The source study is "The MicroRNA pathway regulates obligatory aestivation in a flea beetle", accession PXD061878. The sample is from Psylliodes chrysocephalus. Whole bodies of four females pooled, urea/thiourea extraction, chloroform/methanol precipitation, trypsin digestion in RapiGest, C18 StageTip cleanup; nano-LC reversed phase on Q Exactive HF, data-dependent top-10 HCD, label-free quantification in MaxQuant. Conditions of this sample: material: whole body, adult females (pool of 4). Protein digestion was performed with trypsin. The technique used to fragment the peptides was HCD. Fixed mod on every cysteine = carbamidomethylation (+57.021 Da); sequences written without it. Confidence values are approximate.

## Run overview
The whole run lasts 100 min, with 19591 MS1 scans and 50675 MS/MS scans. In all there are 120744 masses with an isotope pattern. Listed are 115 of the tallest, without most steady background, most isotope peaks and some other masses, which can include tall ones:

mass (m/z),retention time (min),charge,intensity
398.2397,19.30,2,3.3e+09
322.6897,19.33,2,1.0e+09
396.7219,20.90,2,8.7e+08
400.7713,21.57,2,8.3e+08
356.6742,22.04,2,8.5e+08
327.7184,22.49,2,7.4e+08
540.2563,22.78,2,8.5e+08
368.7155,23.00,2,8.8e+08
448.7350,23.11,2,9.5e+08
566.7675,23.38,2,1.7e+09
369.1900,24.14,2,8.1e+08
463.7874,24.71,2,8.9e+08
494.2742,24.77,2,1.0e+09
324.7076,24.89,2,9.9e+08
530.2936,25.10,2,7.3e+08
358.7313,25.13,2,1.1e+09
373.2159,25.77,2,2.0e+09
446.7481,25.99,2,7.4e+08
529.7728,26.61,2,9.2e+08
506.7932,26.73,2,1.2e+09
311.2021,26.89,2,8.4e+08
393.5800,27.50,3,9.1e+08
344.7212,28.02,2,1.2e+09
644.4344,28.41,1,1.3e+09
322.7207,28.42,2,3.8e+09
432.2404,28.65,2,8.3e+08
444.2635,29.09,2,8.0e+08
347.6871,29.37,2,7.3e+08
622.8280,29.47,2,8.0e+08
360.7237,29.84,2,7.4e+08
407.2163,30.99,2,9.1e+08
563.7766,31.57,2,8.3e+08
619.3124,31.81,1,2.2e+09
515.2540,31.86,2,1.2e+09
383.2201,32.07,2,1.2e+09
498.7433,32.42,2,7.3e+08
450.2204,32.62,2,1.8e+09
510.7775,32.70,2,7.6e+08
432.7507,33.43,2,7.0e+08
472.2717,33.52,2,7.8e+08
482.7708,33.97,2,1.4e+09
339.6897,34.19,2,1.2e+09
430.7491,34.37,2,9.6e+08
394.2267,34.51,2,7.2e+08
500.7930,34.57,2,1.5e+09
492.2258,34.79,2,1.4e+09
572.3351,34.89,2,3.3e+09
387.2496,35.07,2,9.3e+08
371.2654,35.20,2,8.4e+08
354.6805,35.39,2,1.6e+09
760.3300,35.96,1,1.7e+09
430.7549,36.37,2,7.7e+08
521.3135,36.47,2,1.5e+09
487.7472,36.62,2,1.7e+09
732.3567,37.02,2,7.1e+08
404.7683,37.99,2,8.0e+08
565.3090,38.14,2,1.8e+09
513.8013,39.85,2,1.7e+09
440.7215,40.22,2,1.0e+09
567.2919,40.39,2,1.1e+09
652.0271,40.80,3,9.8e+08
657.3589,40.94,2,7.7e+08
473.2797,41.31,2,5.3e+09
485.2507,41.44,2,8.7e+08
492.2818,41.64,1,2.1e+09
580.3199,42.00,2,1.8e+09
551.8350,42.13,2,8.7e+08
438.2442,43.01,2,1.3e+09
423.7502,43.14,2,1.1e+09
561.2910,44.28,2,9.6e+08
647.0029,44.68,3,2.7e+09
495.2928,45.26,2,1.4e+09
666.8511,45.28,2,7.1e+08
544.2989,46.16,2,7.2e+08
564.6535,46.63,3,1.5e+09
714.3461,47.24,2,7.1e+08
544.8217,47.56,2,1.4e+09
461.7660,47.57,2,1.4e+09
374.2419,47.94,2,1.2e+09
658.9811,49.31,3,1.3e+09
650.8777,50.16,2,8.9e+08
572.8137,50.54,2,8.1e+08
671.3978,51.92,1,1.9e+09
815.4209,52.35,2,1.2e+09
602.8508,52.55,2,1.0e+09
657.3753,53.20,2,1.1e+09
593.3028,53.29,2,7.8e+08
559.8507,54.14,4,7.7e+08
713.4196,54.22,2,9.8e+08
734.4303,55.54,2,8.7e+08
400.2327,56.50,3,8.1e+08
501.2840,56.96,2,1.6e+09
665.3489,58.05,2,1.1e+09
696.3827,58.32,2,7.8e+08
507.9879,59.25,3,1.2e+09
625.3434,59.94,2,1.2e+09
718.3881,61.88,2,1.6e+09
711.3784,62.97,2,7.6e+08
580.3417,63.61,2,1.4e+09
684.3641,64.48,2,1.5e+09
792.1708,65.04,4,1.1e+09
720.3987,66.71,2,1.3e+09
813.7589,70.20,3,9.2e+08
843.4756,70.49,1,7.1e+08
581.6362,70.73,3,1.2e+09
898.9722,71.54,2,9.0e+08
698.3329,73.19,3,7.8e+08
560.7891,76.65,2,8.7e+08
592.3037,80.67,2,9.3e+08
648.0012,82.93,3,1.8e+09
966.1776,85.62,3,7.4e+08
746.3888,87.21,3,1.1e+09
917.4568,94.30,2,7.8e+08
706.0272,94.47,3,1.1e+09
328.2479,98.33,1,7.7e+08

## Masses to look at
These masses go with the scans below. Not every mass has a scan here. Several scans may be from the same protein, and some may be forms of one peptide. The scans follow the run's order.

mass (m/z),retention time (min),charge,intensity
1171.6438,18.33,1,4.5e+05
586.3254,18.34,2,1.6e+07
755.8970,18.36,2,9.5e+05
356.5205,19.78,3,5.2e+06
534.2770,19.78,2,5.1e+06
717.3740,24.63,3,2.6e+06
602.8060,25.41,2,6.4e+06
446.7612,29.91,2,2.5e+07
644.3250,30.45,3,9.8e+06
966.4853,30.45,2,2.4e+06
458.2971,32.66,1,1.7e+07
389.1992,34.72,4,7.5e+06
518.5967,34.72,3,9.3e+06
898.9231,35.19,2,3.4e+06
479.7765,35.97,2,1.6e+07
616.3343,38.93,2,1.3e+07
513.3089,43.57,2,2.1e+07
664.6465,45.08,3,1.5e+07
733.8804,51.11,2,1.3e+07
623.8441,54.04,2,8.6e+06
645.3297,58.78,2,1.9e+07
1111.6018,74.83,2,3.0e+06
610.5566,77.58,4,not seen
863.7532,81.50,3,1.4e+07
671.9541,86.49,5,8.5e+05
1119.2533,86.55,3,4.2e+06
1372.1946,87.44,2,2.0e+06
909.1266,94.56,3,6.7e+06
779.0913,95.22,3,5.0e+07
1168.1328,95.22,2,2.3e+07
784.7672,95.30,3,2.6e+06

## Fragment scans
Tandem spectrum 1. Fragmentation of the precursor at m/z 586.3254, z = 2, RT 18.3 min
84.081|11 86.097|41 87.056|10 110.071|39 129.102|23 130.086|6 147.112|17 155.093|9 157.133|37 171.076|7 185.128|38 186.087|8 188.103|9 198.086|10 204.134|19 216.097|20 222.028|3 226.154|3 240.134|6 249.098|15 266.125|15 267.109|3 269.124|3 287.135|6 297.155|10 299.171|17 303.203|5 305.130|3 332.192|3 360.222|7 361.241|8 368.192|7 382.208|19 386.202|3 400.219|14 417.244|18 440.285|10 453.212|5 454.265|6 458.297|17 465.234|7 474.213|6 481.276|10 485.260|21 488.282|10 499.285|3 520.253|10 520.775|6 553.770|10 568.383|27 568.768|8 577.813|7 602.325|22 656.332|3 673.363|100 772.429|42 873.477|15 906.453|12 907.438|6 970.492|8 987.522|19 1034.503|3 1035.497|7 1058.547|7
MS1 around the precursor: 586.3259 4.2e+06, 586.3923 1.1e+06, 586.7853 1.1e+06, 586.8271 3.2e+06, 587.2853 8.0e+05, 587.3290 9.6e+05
Suggested sequence: LANTVANAGGVGK
Conf.: 99%
Protein: Transcription factor BTF3 (PSYICH_LOCUS15410, A0A9P0GMB0)
Interpreted peaks:
imm(K-NH3)	84.081
imm(L/I)	86.097
imm(N)	87.056
y1-H2O	129.102
y1-NH3	130.086
y1	147.112
a2	157.133
b2	185.128
AN internal	186.087
NT-CO internal	188.103
NT-H2O internal	198.086
y2	204.134
NT internal	216.097
ANT-H2O internal	269.124
ANT internal	287.135
b3	299.171
y3	303.203
y4	360.222
b4-H2O	382.208
ANTV internal	386.202
b4	400.219
y5	417.244
b5-H2O	481.276
y11-H2O(2+)	485.260
y6	488.282
b5	499.285
y12-H2O(2+)	520.775
p-NH3(2+)	577.813
y7	602.325
y8-NH3	656.332
y8	673.363
y9	772.429
y10	873.477
y11-NH3	970.492
y11	987.522
y12	1058.547

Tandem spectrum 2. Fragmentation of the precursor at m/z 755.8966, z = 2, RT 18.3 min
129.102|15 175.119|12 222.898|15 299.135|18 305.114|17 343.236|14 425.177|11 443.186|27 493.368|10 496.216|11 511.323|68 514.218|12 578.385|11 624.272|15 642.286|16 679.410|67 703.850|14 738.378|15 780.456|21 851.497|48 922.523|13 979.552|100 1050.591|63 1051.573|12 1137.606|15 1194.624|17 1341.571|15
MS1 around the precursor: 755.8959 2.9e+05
Suggested sequence: AGTSGSAGAATPAPAPVK
Conf.: 99%
Protein: RRM domain-containing protein (PSYICH_LOCUS1090, A0A9P0G2U8)
Interpreted peaks:
y1-H2O	129.102
b4-H2O	299.135
y3	343.236
b6-H2O	443.186
y5	511.323
b7-H2O	514.218
b9-H2O	642.286
y7	679.410
y8	780.456
y9	851.497
y10	922.523
y11	979.552
y12	1050.591
y13	1137.606
y14	1194.624

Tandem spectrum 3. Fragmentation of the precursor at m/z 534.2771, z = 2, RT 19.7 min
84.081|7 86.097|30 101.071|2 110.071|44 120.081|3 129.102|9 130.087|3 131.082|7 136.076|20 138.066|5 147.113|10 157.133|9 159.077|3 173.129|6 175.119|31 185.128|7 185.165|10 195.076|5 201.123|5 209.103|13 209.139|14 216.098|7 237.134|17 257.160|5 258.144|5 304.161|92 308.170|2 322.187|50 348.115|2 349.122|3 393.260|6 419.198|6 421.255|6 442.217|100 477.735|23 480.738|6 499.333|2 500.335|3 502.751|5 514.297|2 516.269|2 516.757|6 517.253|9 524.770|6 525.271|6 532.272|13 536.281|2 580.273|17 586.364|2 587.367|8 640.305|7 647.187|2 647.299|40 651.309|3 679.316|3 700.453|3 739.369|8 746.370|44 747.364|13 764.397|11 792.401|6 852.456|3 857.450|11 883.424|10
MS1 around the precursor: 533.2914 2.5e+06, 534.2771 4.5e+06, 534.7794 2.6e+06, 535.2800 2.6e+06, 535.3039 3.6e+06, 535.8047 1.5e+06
Suggested sequence: LAHVDLDER
Conf.: 99%
Protein: RRM domain-containing protein (PSYICH_LOCUS1090, A0A9P0G2U8)
Interpreted peaks:
imm(L/I)	86.097
imm(H)	110.071
a2	157.133
y1	175.119
b2	185.128
AH internal	209.103
HV-CO internal	209.139
HV internal	237.134
y2	304.161
AHV internal	308.170
b3	322.187
a4	393.260
b4	421.255
y7(2+)	442.217
y8(2+)	477.735
p-H2O(2+)	525.271
y4	532.272
b5	536.281
y5	647.299
y6	746.370
b7	764.397
y7	883.424

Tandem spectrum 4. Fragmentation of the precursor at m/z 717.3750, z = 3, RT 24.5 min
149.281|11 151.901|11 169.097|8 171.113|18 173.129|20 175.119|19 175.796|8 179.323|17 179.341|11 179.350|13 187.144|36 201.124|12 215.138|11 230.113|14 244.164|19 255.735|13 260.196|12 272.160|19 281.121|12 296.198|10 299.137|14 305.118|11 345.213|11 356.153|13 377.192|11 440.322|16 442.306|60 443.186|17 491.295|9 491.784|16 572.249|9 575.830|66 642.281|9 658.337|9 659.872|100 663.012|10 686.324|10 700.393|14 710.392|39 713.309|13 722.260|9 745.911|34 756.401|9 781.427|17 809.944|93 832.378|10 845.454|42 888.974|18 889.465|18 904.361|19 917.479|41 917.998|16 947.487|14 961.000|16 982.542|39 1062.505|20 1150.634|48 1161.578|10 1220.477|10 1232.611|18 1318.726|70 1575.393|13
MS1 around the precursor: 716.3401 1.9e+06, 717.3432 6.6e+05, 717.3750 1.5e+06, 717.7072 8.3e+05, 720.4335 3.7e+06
Compared with scan 2, the neutral mass is about 639.32 Da heavier. Moved by the same mass: scan 2's y3 to 982.542 (y9 here), y5 to 1150.634 (y11 here), y7 to 1318.726 (y13 here).
Suggested sequence: AGTSGSAGAATPAPAPVKGPDELK
Conf.: 99%
Protein: RRM domain-containing protein (PSYICH_LOCUS1090, A0A9P0G2U8)
Interpreted peaks:
PA internal	169.097
b3	230.113
y2	260.196
b4-H2O	299.137
b5-H2O	356.153
b6-H2O	443.186
y9(2+)	491.784
y11(2+)	575.830
b9-H2O	642.281
y6	658.337
y13(2+)	659.872
y14(2+)	710.392
b10-H2O	713.309
y15(2+)	745.911
y16(2+)	781.427
y17(2+)	809.944
b11	832.378
y18(2+)	845.454
y19(2+)	888.974
y20(2+)	917.479
y21(2+)	961.000
y9	982.542
y11	1150.634
y13	1318.726

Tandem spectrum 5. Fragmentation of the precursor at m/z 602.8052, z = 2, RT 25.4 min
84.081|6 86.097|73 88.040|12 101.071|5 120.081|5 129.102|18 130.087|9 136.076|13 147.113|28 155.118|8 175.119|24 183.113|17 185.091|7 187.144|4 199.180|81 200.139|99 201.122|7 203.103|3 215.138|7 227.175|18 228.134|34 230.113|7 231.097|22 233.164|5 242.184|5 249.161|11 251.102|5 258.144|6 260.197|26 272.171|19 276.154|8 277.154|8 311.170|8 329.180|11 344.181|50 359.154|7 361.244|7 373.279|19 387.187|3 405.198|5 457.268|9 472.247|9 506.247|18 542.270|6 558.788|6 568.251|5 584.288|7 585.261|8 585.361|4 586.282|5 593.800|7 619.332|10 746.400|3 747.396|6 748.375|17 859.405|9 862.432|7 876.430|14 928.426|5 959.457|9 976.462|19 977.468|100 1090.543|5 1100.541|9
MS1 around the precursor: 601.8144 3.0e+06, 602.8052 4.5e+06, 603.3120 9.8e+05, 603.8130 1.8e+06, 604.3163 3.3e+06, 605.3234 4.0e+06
Suggested sequence: NLTQEITEEK
Conf.: 99%
Protein: RRM domain-containing protein (PSYICH_LOCUS1090, A0A9P0G2U8)
Interpreted peaks:
imm(K-NH3)	84.081
imm(L/I)	86.097
imm(Q)	101.071
y1-H2O	129.102
y1-NH3	130.087
y1	147.113
LT-CO internal	187.144
a2	200.139
TE-CO internal	203.103
LT internal	215.138
b2	228.134
TQ internal	230.113
TE internal	231.097
y2-H2O	258.144
y2	276.154
b3-H2O	311.170
b3	329.180
EIT internal	344.181
TQE internal	359.154
y3-H2O	387.187
y3	405.198
y4	506.247
b5	586.282
p-H2O(2+)	593.800
y5	619.332
y6	748.375
y7-NH3	859.405
y7	876.430
y8-H2O	959.457
y8	977.468
y9	1090.543

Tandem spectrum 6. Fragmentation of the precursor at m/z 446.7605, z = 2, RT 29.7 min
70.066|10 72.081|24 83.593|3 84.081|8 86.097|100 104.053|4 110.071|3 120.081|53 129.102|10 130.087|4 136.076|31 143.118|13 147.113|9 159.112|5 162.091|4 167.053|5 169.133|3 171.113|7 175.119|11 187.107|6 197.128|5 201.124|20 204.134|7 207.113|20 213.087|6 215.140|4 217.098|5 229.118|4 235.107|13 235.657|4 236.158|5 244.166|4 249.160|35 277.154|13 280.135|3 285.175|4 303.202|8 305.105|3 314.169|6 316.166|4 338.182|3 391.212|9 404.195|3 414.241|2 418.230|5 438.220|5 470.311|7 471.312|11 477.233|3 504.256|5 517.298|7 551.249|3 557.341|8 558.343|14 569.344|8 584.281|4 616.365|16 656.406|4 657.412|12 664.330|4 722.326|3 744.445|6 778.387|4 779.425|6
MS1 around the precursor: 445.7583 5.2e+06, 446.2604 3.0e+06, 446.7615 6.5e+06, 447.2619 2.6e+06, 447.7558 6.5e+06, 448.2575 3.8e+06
Suggested sequence: IYVVDVGK
Conf.: 99%
Protein: Methanethiol oxidase (PSYICH_LOCUS7203, A0A9P0CVX5)
Interpreted peaks:
imm(V)	72.081
imm(K-NH3)	84.081
imm(L/I)	86.097
y1-H2O	129.102
y1-NH3	130.087
imm(Y)	136.076
y1	147.113
y2-NH3	187.107
y2	204.134
a2	249.160
b2	277.154
y3	303.202
VVD internal	314.169
y4	418.230
YVVD internal	477.233
y5	517.298
y6	616.365
y7	779.425

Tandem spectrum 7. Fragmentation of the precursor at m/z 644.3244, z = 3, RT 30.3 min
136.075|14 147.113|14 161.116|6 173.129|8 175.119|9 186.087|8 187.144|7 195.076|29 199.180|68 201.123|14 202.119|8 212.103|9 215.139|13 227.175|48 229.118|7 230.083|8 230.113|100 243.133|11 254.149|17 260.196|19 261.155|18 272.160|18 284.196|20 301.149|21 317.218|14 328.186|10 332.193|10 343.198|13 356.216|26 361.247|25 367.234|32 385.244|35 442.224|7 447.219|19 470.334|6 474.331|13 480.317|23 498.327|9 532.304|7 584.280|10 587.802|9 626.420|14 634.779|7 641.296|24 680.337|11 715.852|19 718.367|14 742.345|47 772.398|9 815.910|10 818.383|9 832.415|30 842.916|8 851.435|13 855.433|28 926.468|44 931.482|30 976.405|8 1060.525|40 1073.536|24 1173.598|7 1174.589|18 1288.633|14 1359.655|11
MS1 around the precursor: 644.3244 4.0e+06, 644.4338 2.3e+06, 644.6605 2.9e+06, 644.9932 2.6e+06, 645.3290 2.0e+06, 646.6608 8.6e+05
Suggested sequence: TQASLAANTFAITGHGENK
Conf.: 99%
Protein: Transcription factor BTF3 (PSYICH_LOCUS15410, A0A9P0GMB0)
Interpreted peaks:
y1	147.113
SL-CO internal	173.129
AN internal	186.087
IT-CO internal	187.144
SL internal	201.123
a2	202.119
b2-H2O	212.103
IT internal	215.139
b2	230.113
ASL-H2O internal	254.149
y2	261.155
ASL internal	272.160
b3	301.149
ASLA internal	343.198
y4	447.219
y5	584.280
y11(2+)	587.802
y6	641.296
y13(2+)	680.337
y14(2+)	715.852
y7	742.345
y15(2+)	772.398
y16(2+)	815.910
y17-NH3(2+)	842.916
y17(2+)	851.435
y8	855.433
y9	926.468
y10	1073.536
y11	1174.589
y12	1288.633
y13	1359.655

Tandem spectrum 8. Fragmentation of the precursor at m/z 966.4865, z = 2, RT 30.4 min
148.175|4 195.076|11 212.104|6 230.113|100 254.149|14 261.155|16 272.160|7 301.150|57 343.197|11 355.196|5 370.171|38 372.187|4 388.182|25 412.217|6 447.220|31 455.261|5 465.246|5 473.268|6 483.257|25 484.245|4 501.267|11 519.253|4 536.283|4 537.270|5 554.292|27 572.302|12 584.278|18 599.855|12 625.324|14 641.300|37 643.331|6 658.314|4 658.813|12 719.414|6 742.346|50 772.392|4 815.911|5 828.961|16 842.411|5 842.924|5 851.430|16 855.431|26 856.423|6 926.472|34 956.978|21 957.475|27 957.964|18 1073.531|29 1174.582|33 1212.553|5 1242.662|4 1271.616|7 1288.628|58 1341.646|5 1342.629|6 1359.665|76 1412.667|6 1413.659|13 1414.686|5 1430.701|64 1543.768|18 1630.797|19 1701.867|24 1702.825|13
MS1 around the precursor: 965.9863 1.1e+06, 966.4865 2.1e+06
Suggested sequence: TQASLAANTFAITGHGENK at M+1
Conf.: 99%
Protein: Transcription factor BTF3 (PSYICH_LOCUS15410, A0A9P0GMB0)
Interpreted peaks:
b2-H2O	212.104
b2	230.113
ASL-H2O internal	254.149
y2	261.155
ASL internal	272.160
b3	301.150
ASLA internal	343.197
b4-H2O	370.171
y3-H2O	372.187
b4	388.182
y4	447.220
a5	473.268
b5-H2O	483.257
b5-NH3	484.245
b5	501.267
y10(2+)	537.270
b6-H2O	554.292
b6	572.302
y5	584.278
b7-H2O	625.324
y6	641.300
y7	742.346
y15(2+)	772.392
y16(2+)	815.911
y17-NH3(2+)	842.924
y17(2+)	851.430
y8	855.431
y9	926.472
p-H2O(2+)	956.978
p-NH3(2+)	957.475
y10	1073.531
y11	1174.582
y12	1288.628
y13-H2O	1341.646
y13-NH3	1342.629
y13	1359.665
y14	1430.701
y15	1543.768
y17	1701.867

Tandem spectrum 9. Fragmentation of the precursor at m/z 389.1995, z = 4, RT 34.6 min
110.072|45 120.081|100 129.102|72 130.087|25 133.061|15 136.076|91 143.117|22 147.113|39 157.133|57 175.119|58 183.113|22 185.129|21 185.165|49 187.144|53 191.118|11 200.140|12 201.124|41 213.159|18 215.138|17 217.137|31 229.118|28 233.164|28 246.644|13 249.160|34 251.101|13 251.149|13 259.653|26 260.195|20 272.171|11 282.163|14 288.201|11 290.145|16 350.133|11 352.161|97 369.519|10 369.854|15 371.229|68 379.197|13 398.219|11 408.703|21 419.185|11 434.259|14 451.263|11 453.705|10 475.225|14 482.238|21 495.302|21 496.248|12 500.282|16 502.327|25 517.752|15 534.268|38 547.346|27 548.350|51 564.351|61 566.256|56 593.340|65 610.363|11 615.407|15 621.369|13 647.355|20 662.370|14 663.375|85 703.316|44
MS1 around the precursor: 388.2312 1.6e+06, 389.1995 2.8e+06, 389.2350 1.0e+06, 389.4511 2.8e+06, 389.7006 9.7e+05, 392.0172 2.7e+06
Suggested sequence: IKDYAFIHFEDR
Conf.: 99%
Protein: RRM domain-containing protein (PSYICH_LOCUS1090, A0A9P0G2U8)
Interpreted peaks:
imm(H)	110.072
imm(F)	120.081
imm(Y)	136.076
y1	175.119
y2	290.145
DYA internal	350.133
y5(2+)	352.161
b9(3+)	379.197
FIH internal	398.219
y6(2+)	408.703
y3	419.185
y7(2+)	482.238
y8(2+)	517.752
y4	566.256
y5	703.316

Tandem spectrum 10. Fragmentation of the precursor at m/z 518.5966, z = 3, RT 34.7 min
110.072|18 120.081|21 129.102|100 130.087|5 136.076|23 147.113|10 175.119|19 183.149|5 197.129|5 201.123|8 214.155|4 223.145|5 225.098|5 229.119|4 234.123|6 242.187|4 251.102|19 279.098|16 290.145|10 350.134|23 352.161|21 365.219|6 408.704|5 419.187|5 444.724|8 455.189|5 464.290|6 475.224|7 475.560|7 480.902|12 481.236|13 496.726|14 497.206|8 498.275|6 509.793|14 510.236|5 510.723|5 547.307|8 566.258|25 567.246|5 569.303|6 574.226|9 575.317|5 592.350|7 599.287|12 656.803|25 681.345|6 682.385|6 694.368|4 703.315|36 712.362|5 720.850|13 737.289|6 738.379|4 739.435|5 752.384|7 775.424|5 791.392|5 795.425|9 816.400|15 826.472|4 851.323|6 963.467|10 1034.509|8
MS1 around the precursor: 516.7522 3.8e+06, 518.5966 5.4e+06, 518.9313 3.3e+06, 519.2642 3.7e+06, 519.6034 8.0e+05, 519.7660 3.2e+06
Same neutral mass as scan 9, in a different charge state and at about the same time. Recurring here: scan 9's y1, y2, y3, y4, y5, y5(2+) and y6(2+).
Suggested sequence: IKDYAFIHFEDR
Conf.: 99%
Protein: RRM domain-containing protein (PSYICH_LOCUS1090, A0A9P0G2U8)
Interpreted peaks:
imm(H)	110.072
imm(F)	120.081
imm(Y)	136.076
y1	175.119
b2	242.187
y2	290.145
DYA internal	350.134
y5(2+)	352.161
y6(2+)	408.704
y3	419.187
y11(3+)	480.902
y11(3+) isotope	481.236
DYAF internal	497.206
y4	566.258
y9(2+)	599.287
y10(2+)	656.803
y5	703.315
y11(2+)	720.850
b6	738.379
y6	816.400
y7	963.467
y8	1034.509
Likely interfering peptide: SHGYEYNIQVFAK, charge 3, m/z 519.26; its peaks: y1 147.113, b2 225.098, y3 365.219, b5 574.226, y5 592.350, b6 737.289

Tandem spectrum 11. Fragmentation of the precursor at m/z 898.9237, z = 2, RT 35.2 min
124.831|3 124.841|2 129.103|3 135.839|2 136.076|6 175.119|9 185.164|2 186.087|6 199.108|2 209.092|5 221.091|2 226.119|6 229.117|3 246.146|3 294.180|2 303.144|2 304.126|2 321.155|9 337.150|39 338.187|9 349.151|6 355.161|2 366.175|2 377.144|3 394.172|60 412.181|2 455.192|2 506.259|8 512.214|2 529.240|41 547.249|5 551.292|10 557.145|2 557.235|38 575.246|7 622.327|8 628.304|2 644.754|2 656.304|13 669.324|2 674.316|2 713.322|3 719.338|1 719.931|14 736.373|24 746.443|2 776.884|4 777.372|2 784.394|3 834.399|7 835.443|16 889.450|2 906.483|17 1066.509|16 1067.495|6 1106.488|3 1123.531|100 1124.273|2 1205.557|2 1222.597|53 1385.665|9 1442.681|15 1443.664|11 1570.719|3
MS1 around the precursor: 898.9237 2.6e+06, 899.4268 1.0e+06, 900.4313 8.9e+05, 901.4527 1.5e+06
Suggested sequence: EPQGYVGCAVNANVYR
Conf.: 99%
Protein: Methanethiol oxidase (PSYICH_LOCUS7203, A0A9P0CVX5)
Interpreted peaks:
imm(Y)	136.076
y1	175.119
QG internal	186.087
a2	199.108
b2-H2O	209.092
GY internal	221.091
PQ internal	226.119
y2-NH3	321.155
b3-H2O	337.150
y2	338.187
QGY internal	349.151
b3	355.161
b4-H2O	394.172
b4	412.181
a5	547.249
y4	551.292
b5-H2O	557.235
b5	575.246
y5	622.327
b6-H2O	656.304
b6	674.316
b7-H2O	713.322
y6-NH3	719.338
y6	736.373
y15(2+)	834.399
y7	835.443
y8-NH3	889.450
y8	906.483
y9	1066.509
y10	1123.531
y11-NH3	1205.557
y11	1222.597
y12	1385.665
y13	1442.681

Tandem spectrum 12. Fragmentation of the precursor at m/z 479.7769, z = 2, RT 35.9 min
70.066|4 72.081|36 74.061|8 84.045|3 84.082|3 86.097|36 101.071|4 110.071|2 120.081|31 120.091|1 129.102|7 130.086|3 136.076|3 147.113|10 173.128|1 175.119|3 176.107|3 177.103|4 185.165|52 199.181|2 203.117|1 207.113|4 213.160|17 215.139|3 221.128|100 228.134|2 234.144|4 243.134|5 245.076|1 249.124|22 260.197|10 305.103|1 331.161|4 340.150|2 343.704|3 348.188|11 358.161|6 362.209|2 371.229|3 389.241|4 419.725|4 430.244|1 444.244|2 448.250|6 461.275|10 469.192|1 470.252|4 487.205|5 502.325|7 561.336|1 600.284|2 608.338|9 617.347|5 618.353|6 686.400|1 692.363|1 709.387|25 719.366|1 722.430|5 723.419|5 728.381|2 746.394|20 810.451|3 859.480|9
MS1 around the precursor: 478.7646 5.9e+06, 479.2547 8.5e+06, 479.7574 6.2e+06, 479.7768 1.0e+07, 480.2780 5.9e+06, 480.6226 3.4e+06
Suggested sequence: VLEDIELK
Conf.: 99%
Protein: Methanethiol oxidase (PSYICH_LOCUS7203, A0A9P0CVX5)
Interpreted peaks:
imm(V)	72.081
imm(E-H2O)	84.045
imm(K-NH3)	84.082
imm(L/I)	86.097
y1-H2O	129.102
y1-NH3	130.086
y1	147.113
a2	185.165
b2	213.160
y2	260.197
LED-H2O internal	340.150
LED internal	358.161
y3-H2O	371.229
y3	389.241
y7(2+)	430.244
EDIE internal	487.205
y4	502.325
y5	617.347
y6-H2O	728.381
y6	746.394
y7	859.480

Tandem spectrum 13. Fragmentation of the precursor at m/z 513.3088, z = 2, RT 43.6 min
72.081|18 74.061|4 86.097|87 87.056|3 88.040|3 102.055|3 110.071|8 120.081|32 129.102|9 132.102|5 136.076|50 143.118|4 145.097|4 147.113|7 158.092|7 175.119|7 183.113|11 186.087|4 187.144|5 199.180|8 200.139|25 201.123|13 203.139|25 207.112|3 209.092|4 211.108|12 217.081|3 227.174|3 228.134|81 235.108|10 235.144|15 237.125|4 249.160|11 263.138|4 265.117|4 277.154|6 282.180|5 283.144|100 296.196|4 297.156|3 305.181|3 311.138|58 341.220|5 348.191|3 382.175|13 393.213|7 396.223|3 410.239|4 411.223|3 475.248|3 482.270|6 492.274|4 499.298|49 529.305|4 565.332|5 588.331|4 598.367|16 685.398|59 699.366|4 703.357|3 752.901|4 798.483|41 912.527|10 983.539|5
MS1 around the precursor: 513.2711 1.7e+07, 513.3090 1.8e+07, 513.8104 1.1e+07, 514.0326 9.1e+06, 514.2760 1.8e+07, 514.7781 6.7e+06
Suggested sequence: INISVPNLR
Conf.: 99%
Protein: RRM domain-containing protein (PSYICH_LOCUS1090, A0A9P0G2U8)
Interpreted peaks:
imm(V)	72.081
imm(L/I)	86.097
imm(N)	87.056
y1-NH3	158.092
y1	175.119
IS-H2O internal	183.113
a2	200.139
IS internal	201.123
b2-NH3	211.108
b2	228.134
b3	341.220
b4-H2O	410.239
b4-NH3	411.223
y4-NH3	482.270
y4	499.298
y5	598.367
y6	685.398
y7	798.483
y8	912.527

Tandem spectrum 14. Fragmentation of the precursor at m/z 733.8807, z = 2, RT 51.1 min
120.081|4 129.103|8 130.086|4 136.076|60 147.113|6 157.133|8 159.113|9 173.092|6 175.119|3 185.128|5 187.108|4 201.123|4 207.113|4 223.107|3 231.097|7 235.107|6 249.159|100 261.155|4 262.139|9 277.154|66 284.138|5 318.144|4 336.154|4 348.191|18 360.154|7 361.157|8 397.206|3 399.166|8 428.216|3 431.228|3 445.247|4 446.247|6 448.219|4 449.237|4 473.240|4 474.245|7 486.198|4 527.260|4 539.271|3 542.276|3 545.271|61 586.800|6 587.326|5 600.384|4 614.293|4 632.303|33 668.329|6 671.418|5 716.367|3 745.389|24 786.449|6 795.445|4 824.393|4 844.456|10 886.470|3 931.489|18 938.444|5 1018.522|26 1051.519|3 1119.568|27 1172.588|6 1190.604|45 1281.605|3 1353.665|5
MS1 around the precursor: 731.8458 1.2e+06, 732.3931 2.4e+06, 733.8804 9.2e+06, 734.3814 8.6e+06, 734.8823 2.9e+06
Suggested sequence: LYATSSVLSPWDK
Conf.: 99%
Protein: Methanethiol oxidase (PSYICH_LOCUS7203, A0A9P0CVX5)
Interpreted peaks:
y1-H2O	129.103
y1-NH3	130.086
imm(Y)	136.076
y1	147.113
SV-CO internal	159.113
AT internal	173.092
SV internal	187.108
LS internal	201.123
YA-CO internal	207.113
YA internal	235.107
a2	249.159
y2	262.139
b2	277.154
PW internal	284.138
YAT-H2O internal	318.144
YAT internal	336.154
b3	348.191
PWD internal	399.166
b4-H2O	431.228
y3	448.219
b4	449.237
SPWD internal	486.198
y4-H2O	527.260
y4	545.271
y11-H2O(2+)	586.800
y5-H2O	614.293
y5	632.303
y12-H2O(2+)	668.329
y6	745.389
y7	844.456
y8	931.489
y9	1018.522
y10	1119.568
y11-H2O	1172.588
y11	1190.604
y12	1353.665

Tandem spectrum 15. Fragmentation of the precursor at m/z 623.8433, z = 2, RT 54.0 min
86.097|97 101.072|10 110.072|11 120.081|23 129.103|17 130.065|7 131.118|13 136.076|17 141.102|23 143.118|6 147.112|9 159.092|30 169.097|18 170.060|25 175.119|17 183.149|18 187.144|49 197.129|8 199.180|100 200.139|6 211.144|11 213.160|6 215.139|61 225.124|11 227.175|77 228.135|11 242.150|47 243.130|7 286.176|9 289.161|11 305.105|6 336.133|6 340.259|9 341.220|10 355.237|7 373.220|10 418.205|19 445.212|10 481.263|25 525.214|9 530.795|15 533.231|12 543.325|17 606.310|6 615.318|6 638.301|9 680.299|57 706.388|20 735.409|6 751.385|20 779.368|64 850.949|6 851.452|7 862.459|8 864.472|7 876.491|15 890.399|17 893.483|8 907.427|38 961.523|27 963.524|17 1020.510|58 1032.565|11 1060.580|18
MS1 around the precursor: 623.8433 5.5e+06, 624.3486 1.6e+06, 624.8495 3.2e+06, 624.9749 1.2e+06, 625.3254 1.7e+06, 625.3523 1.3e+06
Suggested sequence: LILQVFDENR
Conf.: 99%
Protein: E3 ubiquitin-protein ligase (PSYICH_LOCUS8193, A0A9P0CWT4)
Interpreted peaks:
imm(L/I)	86.097
imm(Q)	101.072
imm(F)	120.081
y1	175.119
a2	199.180
QV-CO internal	200.139
b2	227.175
QV internal	228.135
LQ internal	242.150
y2	289.161
b3	340.259
LQV internal	341.220
ILQ internal	355.237
y3	418.205
y7-H2O(2+)	445.212
y4	533.231
y5	680.299
y6	779.368
y7-NH3	890.399
y7	907.427
y8	1020.510
Likely interfering peptide: WPSGLYGLPTR, charge 2, m/z 623.83; its peaks: y3 373.220, y5 543.325, y6 706.388, y8 876.491, y9 963.524, y10 1060.580

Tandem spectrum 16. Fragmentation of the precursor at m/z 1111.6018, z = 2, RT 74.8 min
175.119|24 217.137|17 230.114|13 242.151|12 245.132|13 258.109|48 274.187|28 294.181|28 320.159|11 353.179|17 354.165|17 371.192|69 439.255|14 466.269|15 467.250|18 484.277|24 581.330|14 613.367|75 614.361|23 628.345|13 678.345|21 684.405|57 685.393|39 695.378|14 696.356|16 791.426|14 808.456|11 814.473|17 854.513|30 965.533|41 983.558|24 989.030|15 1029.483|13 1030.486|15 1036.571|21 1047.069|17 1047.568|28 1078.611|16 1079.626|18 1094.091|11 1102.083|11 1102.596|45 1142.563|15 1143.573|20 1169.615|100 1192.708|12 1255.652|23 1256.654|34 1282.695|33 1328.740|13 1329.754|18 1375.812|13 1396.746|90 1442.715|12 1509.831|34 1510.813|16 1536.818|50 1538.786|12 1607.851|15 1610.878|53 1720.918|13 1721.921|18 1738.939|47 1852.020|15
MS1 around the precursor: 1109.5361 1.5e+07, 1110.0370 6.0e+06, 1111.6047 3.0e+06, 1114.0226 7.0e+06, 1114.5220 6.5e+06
Suggested sequence: QELIQTINLGEEGIAPLEVR
Conf.: 99%
Protein: Methanethiol oxidase (PSYICH_LOCUS7203, A0A9P0CVX5)
Interpreted peaks:
y1	175.119
a2	230.114
IQ internal	242.151
b2	258.109
y2	274.187
b3-H2O	353.179
b3-NH3	354.165
b3	371.192
PLEV internal	439.255
b4-H2O	466.269
b4-NH3	467.250
b4	484.277
y5	613.367
y6	684.405
b6-H2O	695.378
b6-NH3	696.356
b7-H2O	808.456
y8	854.513
y9-H2O	965.533
y9	983.558
b9-NH3	1036.571
y19(2+)	1047.568
p-H2O(2+)	1102.596
y11	1169.615
y12	1282.695
y13	1396.746
y14	1509.831
y15	1610.878
y16-H2O	1720.918
y16-NH3	1721.921
y16	1738.939
y17	1852.020

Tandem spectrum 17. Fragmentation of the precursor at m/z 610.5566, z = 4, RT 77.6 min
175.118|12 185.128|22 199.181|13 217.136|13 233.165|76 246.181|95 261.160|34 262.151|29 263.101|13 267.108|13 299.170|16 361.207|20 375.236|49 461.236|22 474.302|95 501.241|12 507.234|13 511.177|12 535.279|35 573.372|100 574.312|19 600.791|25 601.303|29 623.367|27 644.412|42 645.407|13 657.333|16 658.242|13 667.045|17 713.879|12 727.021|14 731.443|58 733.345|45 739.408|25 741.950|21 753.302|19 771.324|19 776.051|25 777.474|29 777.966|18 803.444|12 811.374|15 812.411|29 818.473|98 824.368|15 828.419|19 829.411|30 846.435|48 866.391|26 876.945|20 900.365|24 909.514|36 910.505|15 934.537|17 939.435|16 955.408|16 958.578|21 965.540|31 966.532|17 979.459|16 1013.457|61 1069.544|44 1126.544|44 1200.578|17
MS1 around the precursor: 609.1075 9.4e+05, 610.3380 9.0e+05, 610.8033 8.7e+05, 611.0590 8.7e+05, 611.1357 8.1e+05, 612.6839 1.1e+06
Suggested sequence: IFDEHELELLMCGIQHIDVK
Conf.: 99%
Protein: E3 ubiquitin-protein ligase (PSYICH_LOCUS8193, A0A9P0CWT4)
Interpreted peaks:
a2	233.165
y2	246.181
b2	261.160
GIQ internal	299.170
y3	361.207
b8(2+)	507.234
DEHE internal	511.177
y9(2+)	535.279
y10(2+)	600.791
y11(2+)	657.333
y12(2+)	713.879
y18(3+)	727.021
y6	739.408
b6	771.324
y19(3+)	776.051
y8	909.514
b8	1013.457
y9	1069.544
b9	1126.544
y10	1200.578

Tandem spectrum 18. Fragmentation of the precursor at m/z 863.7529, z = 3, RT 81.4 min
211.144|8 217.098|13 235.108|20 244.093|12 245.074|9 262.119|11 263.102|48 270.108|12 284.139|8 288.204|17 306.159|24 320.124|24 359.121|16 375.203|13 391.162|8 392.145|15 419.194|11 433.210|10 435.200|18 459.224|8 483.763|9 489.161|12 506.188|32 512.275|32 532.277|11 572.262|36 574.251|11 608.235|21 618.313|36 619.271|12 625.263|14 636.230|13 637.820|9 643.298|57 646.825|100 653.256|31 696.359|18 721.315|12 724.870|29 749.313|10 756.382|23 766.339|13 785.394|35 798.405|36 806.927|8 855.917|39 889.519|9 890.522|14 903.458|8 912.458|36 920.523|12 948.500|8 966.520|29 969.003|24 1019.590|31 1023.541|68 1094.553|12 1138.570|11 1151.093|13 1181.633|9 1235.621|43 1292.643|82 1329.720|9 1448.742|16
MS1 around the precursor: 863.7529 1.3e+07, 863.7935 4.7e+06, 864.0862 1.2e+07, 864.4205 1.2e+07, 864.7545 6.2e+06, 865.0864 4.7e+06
Suggested sequence: FDENFLIDFGVGPDGPLLAHEMR
Conf.: 99%
Protein: Methanethiol oxidase (PSYICH_LOCUS7203, A0A9P0CVX5)
Interpreted peaks:
PL internal	211.144
a2	235.108
EN internal	244.093
NF internal	262.119
b2	263.102
GPD internal	270.108
y2	306.159
DFG internal	320.124
DEN internal	359.121
NFL internal	375.203
ENF internal	391.162
b3	392.145
DFGV internal	419.194
IDFG internal	433.210
y3	435.200
y8(2+)	483.763
b4-NH3	489.161
b4	506.188
y9(2+)	512.275
y4	572.262
y11(2+)	618.313
a5	625.263
b5-NH3	636.230
y12-H2O(2+)	637.820
y5	643.298
y12(2+)	646.825
b5	653.256
y13(2+)	696.359
y14(2+)	724.870
b6-NH3	749.313
y6	756.382
b6	766.339
y15(2+)	798.405
y16(2+)	855.917
y17-H2O(2+)	903.458
y17(2+)	912.458
y8-H2O	948.500
y8	966.520
y18(2+)	969.003
y9	1023.541
y10	1138.570
y11	1235.621
y12	1292.643
y14	1448.742

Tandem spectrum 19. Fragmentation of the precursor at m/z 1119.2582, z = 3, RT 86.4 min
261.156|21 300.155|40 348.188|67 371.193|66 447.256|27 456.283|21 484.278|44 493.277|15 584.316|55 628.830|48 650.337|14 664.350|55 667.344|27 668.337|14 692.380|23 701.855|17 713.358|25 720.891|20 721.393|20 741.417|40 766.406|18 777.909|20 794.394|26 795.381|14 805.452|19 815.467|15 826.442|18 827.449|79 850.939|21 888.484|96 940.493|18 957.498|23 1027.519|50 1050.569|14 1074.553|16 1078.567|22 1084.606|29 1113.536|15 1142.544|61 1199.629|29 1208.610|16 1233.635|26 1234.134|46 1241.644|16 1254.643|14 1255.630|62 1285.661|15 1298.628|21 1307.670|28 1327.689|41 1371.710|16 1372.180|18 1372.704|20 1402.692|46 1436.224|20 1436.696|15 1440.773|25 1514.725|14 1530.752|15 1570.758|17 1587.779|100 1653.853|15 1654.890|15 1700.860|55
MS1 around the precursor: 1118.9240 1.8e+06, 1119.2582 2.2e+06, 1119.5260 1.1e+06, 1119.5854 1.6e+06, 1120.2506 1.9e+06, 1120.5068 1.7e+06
Suggested sequence: ALDALKEFPVDGALNVLGQFLDSNLEHVSNK at M+2
Conf.: 95%
Protein: RRM domain-containing protein (PSYICH_LOCUS1090, A0A9P0G2U8)
Interpreted peaks:
y2	261.156
b3	300.155
y3	348.188
b4	371.193
y4	447.256
a5	456.283
b5	484.278
b9(2+)	493.277
y5	584.316
b12(2+)	628.830
b13(2+)	664.350
y12(2+)	701.855
y6	713.358
b14(2+)	720.891
b14(2+) isotope	721.393
b7	741.417
b15(2+)	777.909
y14(2+)	794.394
y7	826.442
b16(2+)	827.449
y15(2+)	850.939
b8	888.484
y8	940.493
y17(2+)	957.498
y9	1027.519
b10	1084.606
y10	1142.544
b11	1199.629
y23(2+)	1233.635
y23(2+) isotope	1234.134
y11	1255.630
b13	1327.689
y12	1402.692
b14	1440.773
y13	1530.752
y14-NH3	1570.758
y14	1587.779
y15	1700.860

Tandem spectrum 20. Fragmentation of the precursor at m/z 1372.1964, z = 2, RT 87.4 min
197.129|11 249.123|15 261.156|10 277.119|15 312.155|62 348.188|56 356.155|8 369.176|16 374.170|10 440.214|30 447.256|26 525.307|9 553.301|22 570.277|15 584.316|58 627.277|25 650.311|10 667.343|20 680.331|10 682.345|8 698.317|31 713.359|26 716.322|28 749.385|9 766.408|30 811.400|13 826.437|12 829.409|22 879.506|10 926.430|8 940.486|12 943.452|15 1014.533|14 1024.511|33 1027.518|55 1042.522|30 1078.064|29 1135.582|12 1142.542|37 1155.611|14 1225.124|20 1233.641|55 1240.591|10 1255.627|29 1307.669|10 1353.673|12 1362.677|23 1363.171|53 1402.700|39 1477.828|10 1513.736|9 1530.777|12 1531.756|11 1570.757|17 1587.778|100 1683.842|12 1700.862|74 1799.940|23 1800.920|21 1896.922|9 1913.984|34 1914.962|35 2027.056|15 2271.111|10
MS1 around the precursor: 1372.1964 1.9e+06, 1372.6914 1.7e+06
Suggested sequence: EFPVDGALNVLGQFLDSNLEHVSNK at M+1
Conf.: 99%
Protein: RRM domain-containing protein (PSYICH_LOCUS1090, A0A9P0G2U8)
Interpreted peaks:
PV internal	197.129
a2	249.123
y2	261.156
b2	277.119
PVD internal	312.155
y3	348.188
PVDG internal	369.176
b3	374.170
PVDGA internal	440.214
y4	447.256
PVDGAL internal	553.301
y5	584.316
b6-H2O	627.277
b7-H2O	698.317
y6	713.359
b7	716.322
b8-H2O	811.400
y7	826.437
b8	829.409
b9-NH3	926.430
y8	940.486
b9	943.452
a10	1014.533
b10-H2O	1024.511
y9	1027.518
b10	1042.522
y20(2+)	1078.064
y21(2+)	1135.582
y10	1142.542
b11	1155.611
y23-NH3(2+)	1225.124
y23(2+)	1233.641
y11	1255.627
p-H2O(2+)	1362.677
p-NH3(2+)	1363.171
y12	1402.700
y13-NH3	1513.736
y14-NH3	1570.757
y14	1587.778
y15-NH3	1683.842
y15	1700.862
y16	1799.940
y17	1913.984
y18	2027.056

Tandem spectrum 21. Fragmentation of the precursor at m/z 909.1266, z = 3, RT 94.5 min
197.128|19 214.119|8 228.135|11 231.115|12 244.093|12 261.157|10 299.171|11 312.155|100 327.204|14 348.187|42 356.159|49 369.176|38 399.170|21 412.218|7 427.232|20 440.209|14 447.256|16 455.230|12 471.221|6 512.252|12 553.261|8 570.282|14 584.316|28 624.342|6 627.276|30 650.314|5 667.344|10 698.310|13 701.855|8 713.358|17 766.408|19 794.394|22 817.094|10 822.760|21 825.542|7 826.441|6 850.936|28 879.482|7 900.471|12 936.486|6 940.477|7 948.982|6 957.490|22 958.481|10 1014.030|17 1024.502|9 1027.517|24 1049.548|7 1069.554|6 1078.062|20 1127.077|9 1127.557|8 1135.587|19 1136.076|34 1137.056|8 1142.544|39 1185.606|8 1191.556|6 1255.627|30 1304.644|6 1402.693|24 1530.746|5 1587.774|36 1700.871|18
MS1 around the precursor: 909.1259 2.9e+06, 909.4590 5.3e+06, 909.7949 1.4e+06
Suggested sequence: unidentified

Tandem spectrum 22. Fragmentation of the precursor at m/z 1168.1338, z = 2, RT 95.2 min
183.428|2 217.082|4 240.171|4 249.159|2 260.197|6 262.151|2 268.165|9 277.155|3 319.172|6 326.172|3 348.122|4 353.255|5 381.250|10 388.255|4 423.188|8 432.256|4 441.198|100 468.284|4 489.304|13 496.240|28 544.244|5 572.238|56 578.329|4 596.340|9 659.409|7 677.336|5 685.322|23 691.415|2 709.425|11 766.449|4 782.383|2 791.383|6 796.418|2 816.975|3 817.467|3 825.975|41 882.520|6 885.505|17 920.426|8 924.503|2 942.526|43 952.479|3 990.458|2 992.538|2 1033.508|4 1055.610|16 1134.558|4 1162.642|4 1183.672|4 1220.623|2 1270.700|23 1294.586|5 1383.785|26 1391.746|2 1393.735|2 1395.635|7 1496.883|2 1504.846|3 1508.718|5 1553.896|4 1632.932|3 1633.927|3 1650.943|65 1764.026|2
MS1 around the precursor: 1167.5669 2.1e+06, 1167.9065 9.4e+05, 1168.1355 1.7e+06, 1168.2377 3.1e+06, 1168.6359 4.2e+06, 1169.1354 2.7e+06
Suggested sequence: [-17.0265]-QITDMLPGILSQLGPEGITQLK
Conf.: 99%
Protein: Transcription factor BTF3 (PSYICH_LOCUS15410, A0A9P0GMB0)
Interpreted peaks:
TD internal	217.082
y2	260.197
LPG internal	268.165
b3	326.172
TDM internal	348.122
LPGI internal	381.250
y3	388.255
b4-H2O	423.188
b4	441.198
PGILS internal	468.284
y4	489.304
a5	544.244
b5	572.238
PGILSQ internal	596.340
y6	659.409
b6	685.322
b7	782.383
y16-H2O(2+)	816.975
y16-NH3(2+)	817.467
y16(2+)	825.975
y17(2+)	882.520
y8	885.505
y9	942.526
b9	952.479
y10	1055.610
y11	1183.672
y12	1270.700
y13	1383.785
b13	1393.735
y15	1553.896
y16-H2O	1632.932
y16-NH3	1633.927
y16	1650.943
y17	1764.026

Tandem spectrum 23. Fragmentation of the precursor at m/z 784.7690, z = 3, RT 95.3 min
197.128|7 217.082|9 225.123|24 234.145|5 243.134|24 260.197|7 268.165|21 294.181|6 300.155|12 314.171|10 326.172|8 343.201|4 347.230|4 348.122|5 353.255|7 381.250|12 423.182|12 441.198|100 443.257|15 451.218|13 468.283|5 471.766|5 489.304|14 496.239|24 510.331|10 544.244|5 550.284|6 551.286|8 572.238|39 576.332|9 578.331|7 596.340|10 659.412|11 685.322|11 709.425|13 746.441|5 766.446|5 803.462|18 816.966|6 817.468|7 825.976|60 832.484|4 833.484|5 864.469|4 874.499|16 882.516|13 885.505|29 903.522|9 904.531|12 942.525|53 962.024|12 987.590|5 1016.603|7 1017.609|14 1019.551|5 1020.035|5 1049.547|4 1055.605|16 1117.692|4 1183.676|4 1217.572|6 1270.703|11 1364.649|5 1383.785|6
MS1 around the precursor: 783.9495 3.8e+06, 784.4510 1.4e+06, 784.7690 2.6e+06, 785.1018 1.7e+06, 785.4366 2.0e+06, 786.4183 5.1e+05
Against scan 22, this peptide measures about 17.03 Da heavier. The peaks in common include scan 22's y8, y9, y10, y11, y12, y13, y16(2+) and y17(2+). Shifted by that mass: that scan's b3 to 343.201.
Suggested sequence: QITDMLPGILSQLGPEGITQLK
Conf.: 99%
Protein: Transcription factor BTF3 (PSYICH_LOCUS15410, A0A9P0GMB0)
Interpreted peaks:
TD internal	217.082
b2-NH3	225.123
y2	260.197
LPG internal	268.165
EGI internal	300.155
b3-NH3	326.172
b3	343.201
TDM internal	348.122
LPGI internal	381.250
b4-NH3	441.198
y8(2+)	443.257
PGILS internal	468.283
y9(2+)	471.766
y4	489.304
b5-NH3	572.238
PGILSQ internal	596.340
y6	659.412
b6-NH3	685.322
y16-H2O(2+)	816.966
y16-NH3(2+)	817.468
y16(2+)	825.976
y17(2+)	882.516
y8	885.505
y9	942.525
y10	1055.605
y11	1183.676
y12	1270.703
y13	1383.785

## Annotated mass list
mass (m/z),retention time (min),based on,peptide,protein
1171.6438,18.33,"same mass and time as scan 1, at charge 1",LANTVANAGGVGK,Transcription factor BTF3 (A0A9P0GMB0)
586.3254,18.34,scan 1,LANTVANAGGVGK,Transcription factor BTF3 (A0A9P0GMB0)
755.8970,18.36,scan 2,AGTSGSAGAATPAPAPVK,RRM domain-containing protein (A0A9P0G2U8)
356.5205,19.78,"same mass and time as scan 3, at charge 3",LAHVDLDER,RRM domain-containing protein (A0A9P0G2U8)
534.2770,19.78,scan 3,LAHVDLDER,RRM domain-containing protein (A0A9P0G2U8)
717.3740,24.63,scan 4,AGTSGSAGAATPAPAPVKGPDELK,RRM domain-containing protein (A0A9P0G2U8)
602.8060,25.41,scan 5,NLTQEITEEK,RRM domain-containing protein (A0A9P0G2U8)
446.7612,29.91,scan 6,IYVVDVGK,Methanethiol oxidase (A0A9P0CVX5)
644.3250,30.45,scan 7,TQASLAANTFAITGHGENK,Transcription factor BTF3 (A0A9P0GMB0)
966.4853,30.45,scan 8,TQASLAANTFAITGHGENK at M+1,Transcription factor BTF3 (A0A9P0GMB0)
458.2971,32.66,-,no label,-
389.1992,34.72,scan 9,IKDYAFIHFEDR,RRM domain-containing protein (A0A9P0G2U8)
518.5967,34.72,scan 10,IKDYAFIHFEDR,RRM domain-containing protein (A0A9P0G2U8)
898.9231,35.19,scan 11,EPQGYVGCAVNANVYR,Methanethiol oxidase (A0A9P0CVX5)
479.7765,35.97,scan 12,VLEDIELK,Methanethiol oxidase (A0A9P0CVX5)
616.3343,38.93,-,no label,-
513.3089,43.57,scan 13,INISVPNLR,RRM domain-containing protein (A0A9P0G2U8)
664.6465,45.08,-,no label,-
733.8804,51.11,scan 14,LYATSSVLSPWDK,Methanethiol oxidase (A0A9P0CVX5)
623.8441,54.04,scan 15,LILQVFDENR,E3 ubiquitin-protein ligase (A0A9P0CWT4)
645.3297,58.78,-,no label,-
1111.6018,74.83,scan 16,QELIQTINLGEEGIAPLEVR,Methanethiol oxidase (A0A9P0CVX5)
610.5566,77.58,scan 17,IFDEHELELLMCGIQHIDVK,E3 ubiquitin-protein ligase (A0A9P0CWT4)
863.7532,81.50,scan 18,FDENFLIDFGVGPDGPLLAHEMR,Methanethiol oxidase (A0A9P0CVX5)
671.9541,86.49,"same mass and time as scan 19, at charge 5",ALDALKEFPVDGALNVLGQFLDSNLEHVSNK at M+2,RRM domain-containing protein (A0A9P0G2U8)
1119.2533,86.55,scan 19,ALDALKEFPVDGALNVLGQFLDSNLEHVSNK at M+2,RRM domain-containing protein (A0A9P0G2U8)
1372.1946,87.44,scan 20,EFPVDGALNVLGQFLDSNLEHVSNK at M+1,RRM domain-containing protein (A0A9P0G2U8)
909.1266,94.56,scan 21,no label,-
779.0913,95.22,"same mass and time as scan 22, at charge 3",[-17.0265]-QITDMLPGILSQLGPEGITQLK,Transcription factor BTF3 (A0A9P0GMB0)
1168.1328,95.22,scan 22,[-17.0265]-QITDMLPGILSQLGPEGITQLK,Transcription factor BTF3 (A0A9P0GMB0)
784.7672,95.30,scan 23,QITDMLPGILSQLGPEGITQLK,Transcription factor BTF3 (A0A9P0GMB0)

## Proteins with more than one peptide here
- Scans 1, 7, 8, 22 and 23: 3 peptides of Transcription factor BTF3 (PSYICH_LOCUS15410, A0A9P0GMB0). These scans cover residues 74-114 and 116-128 of its 163 residues.
- Scans 2, 3, 4, 5, 9, 10, 13, 19 and 20: 8 peptides of RRM domain-containing protein (PSYICH_LOCUS1090, A0A9P0G2U8). These scans cover residues 50-89, 106-129, 240-248, 348-357 and 374-385 of its 651 residues.
- Scans 6, 11, 12, 14, 16 and 18: 6 peptides of Methanethiol oxidase (PSYICH_LOCUS7203, A0A9P0CVX5). These scans cover residues 105-112, 237-256, 263-278, 365-372, 401-413 and 440-462 of its 477 residues.
- Scans 15 and 17: 2 peptides of E3 ubiquitin-protein ligase (PSYICH_LOCUS8193, A0A9P0CWT4). These scans cover residues 93-102 and 752-771 of its 885 residues.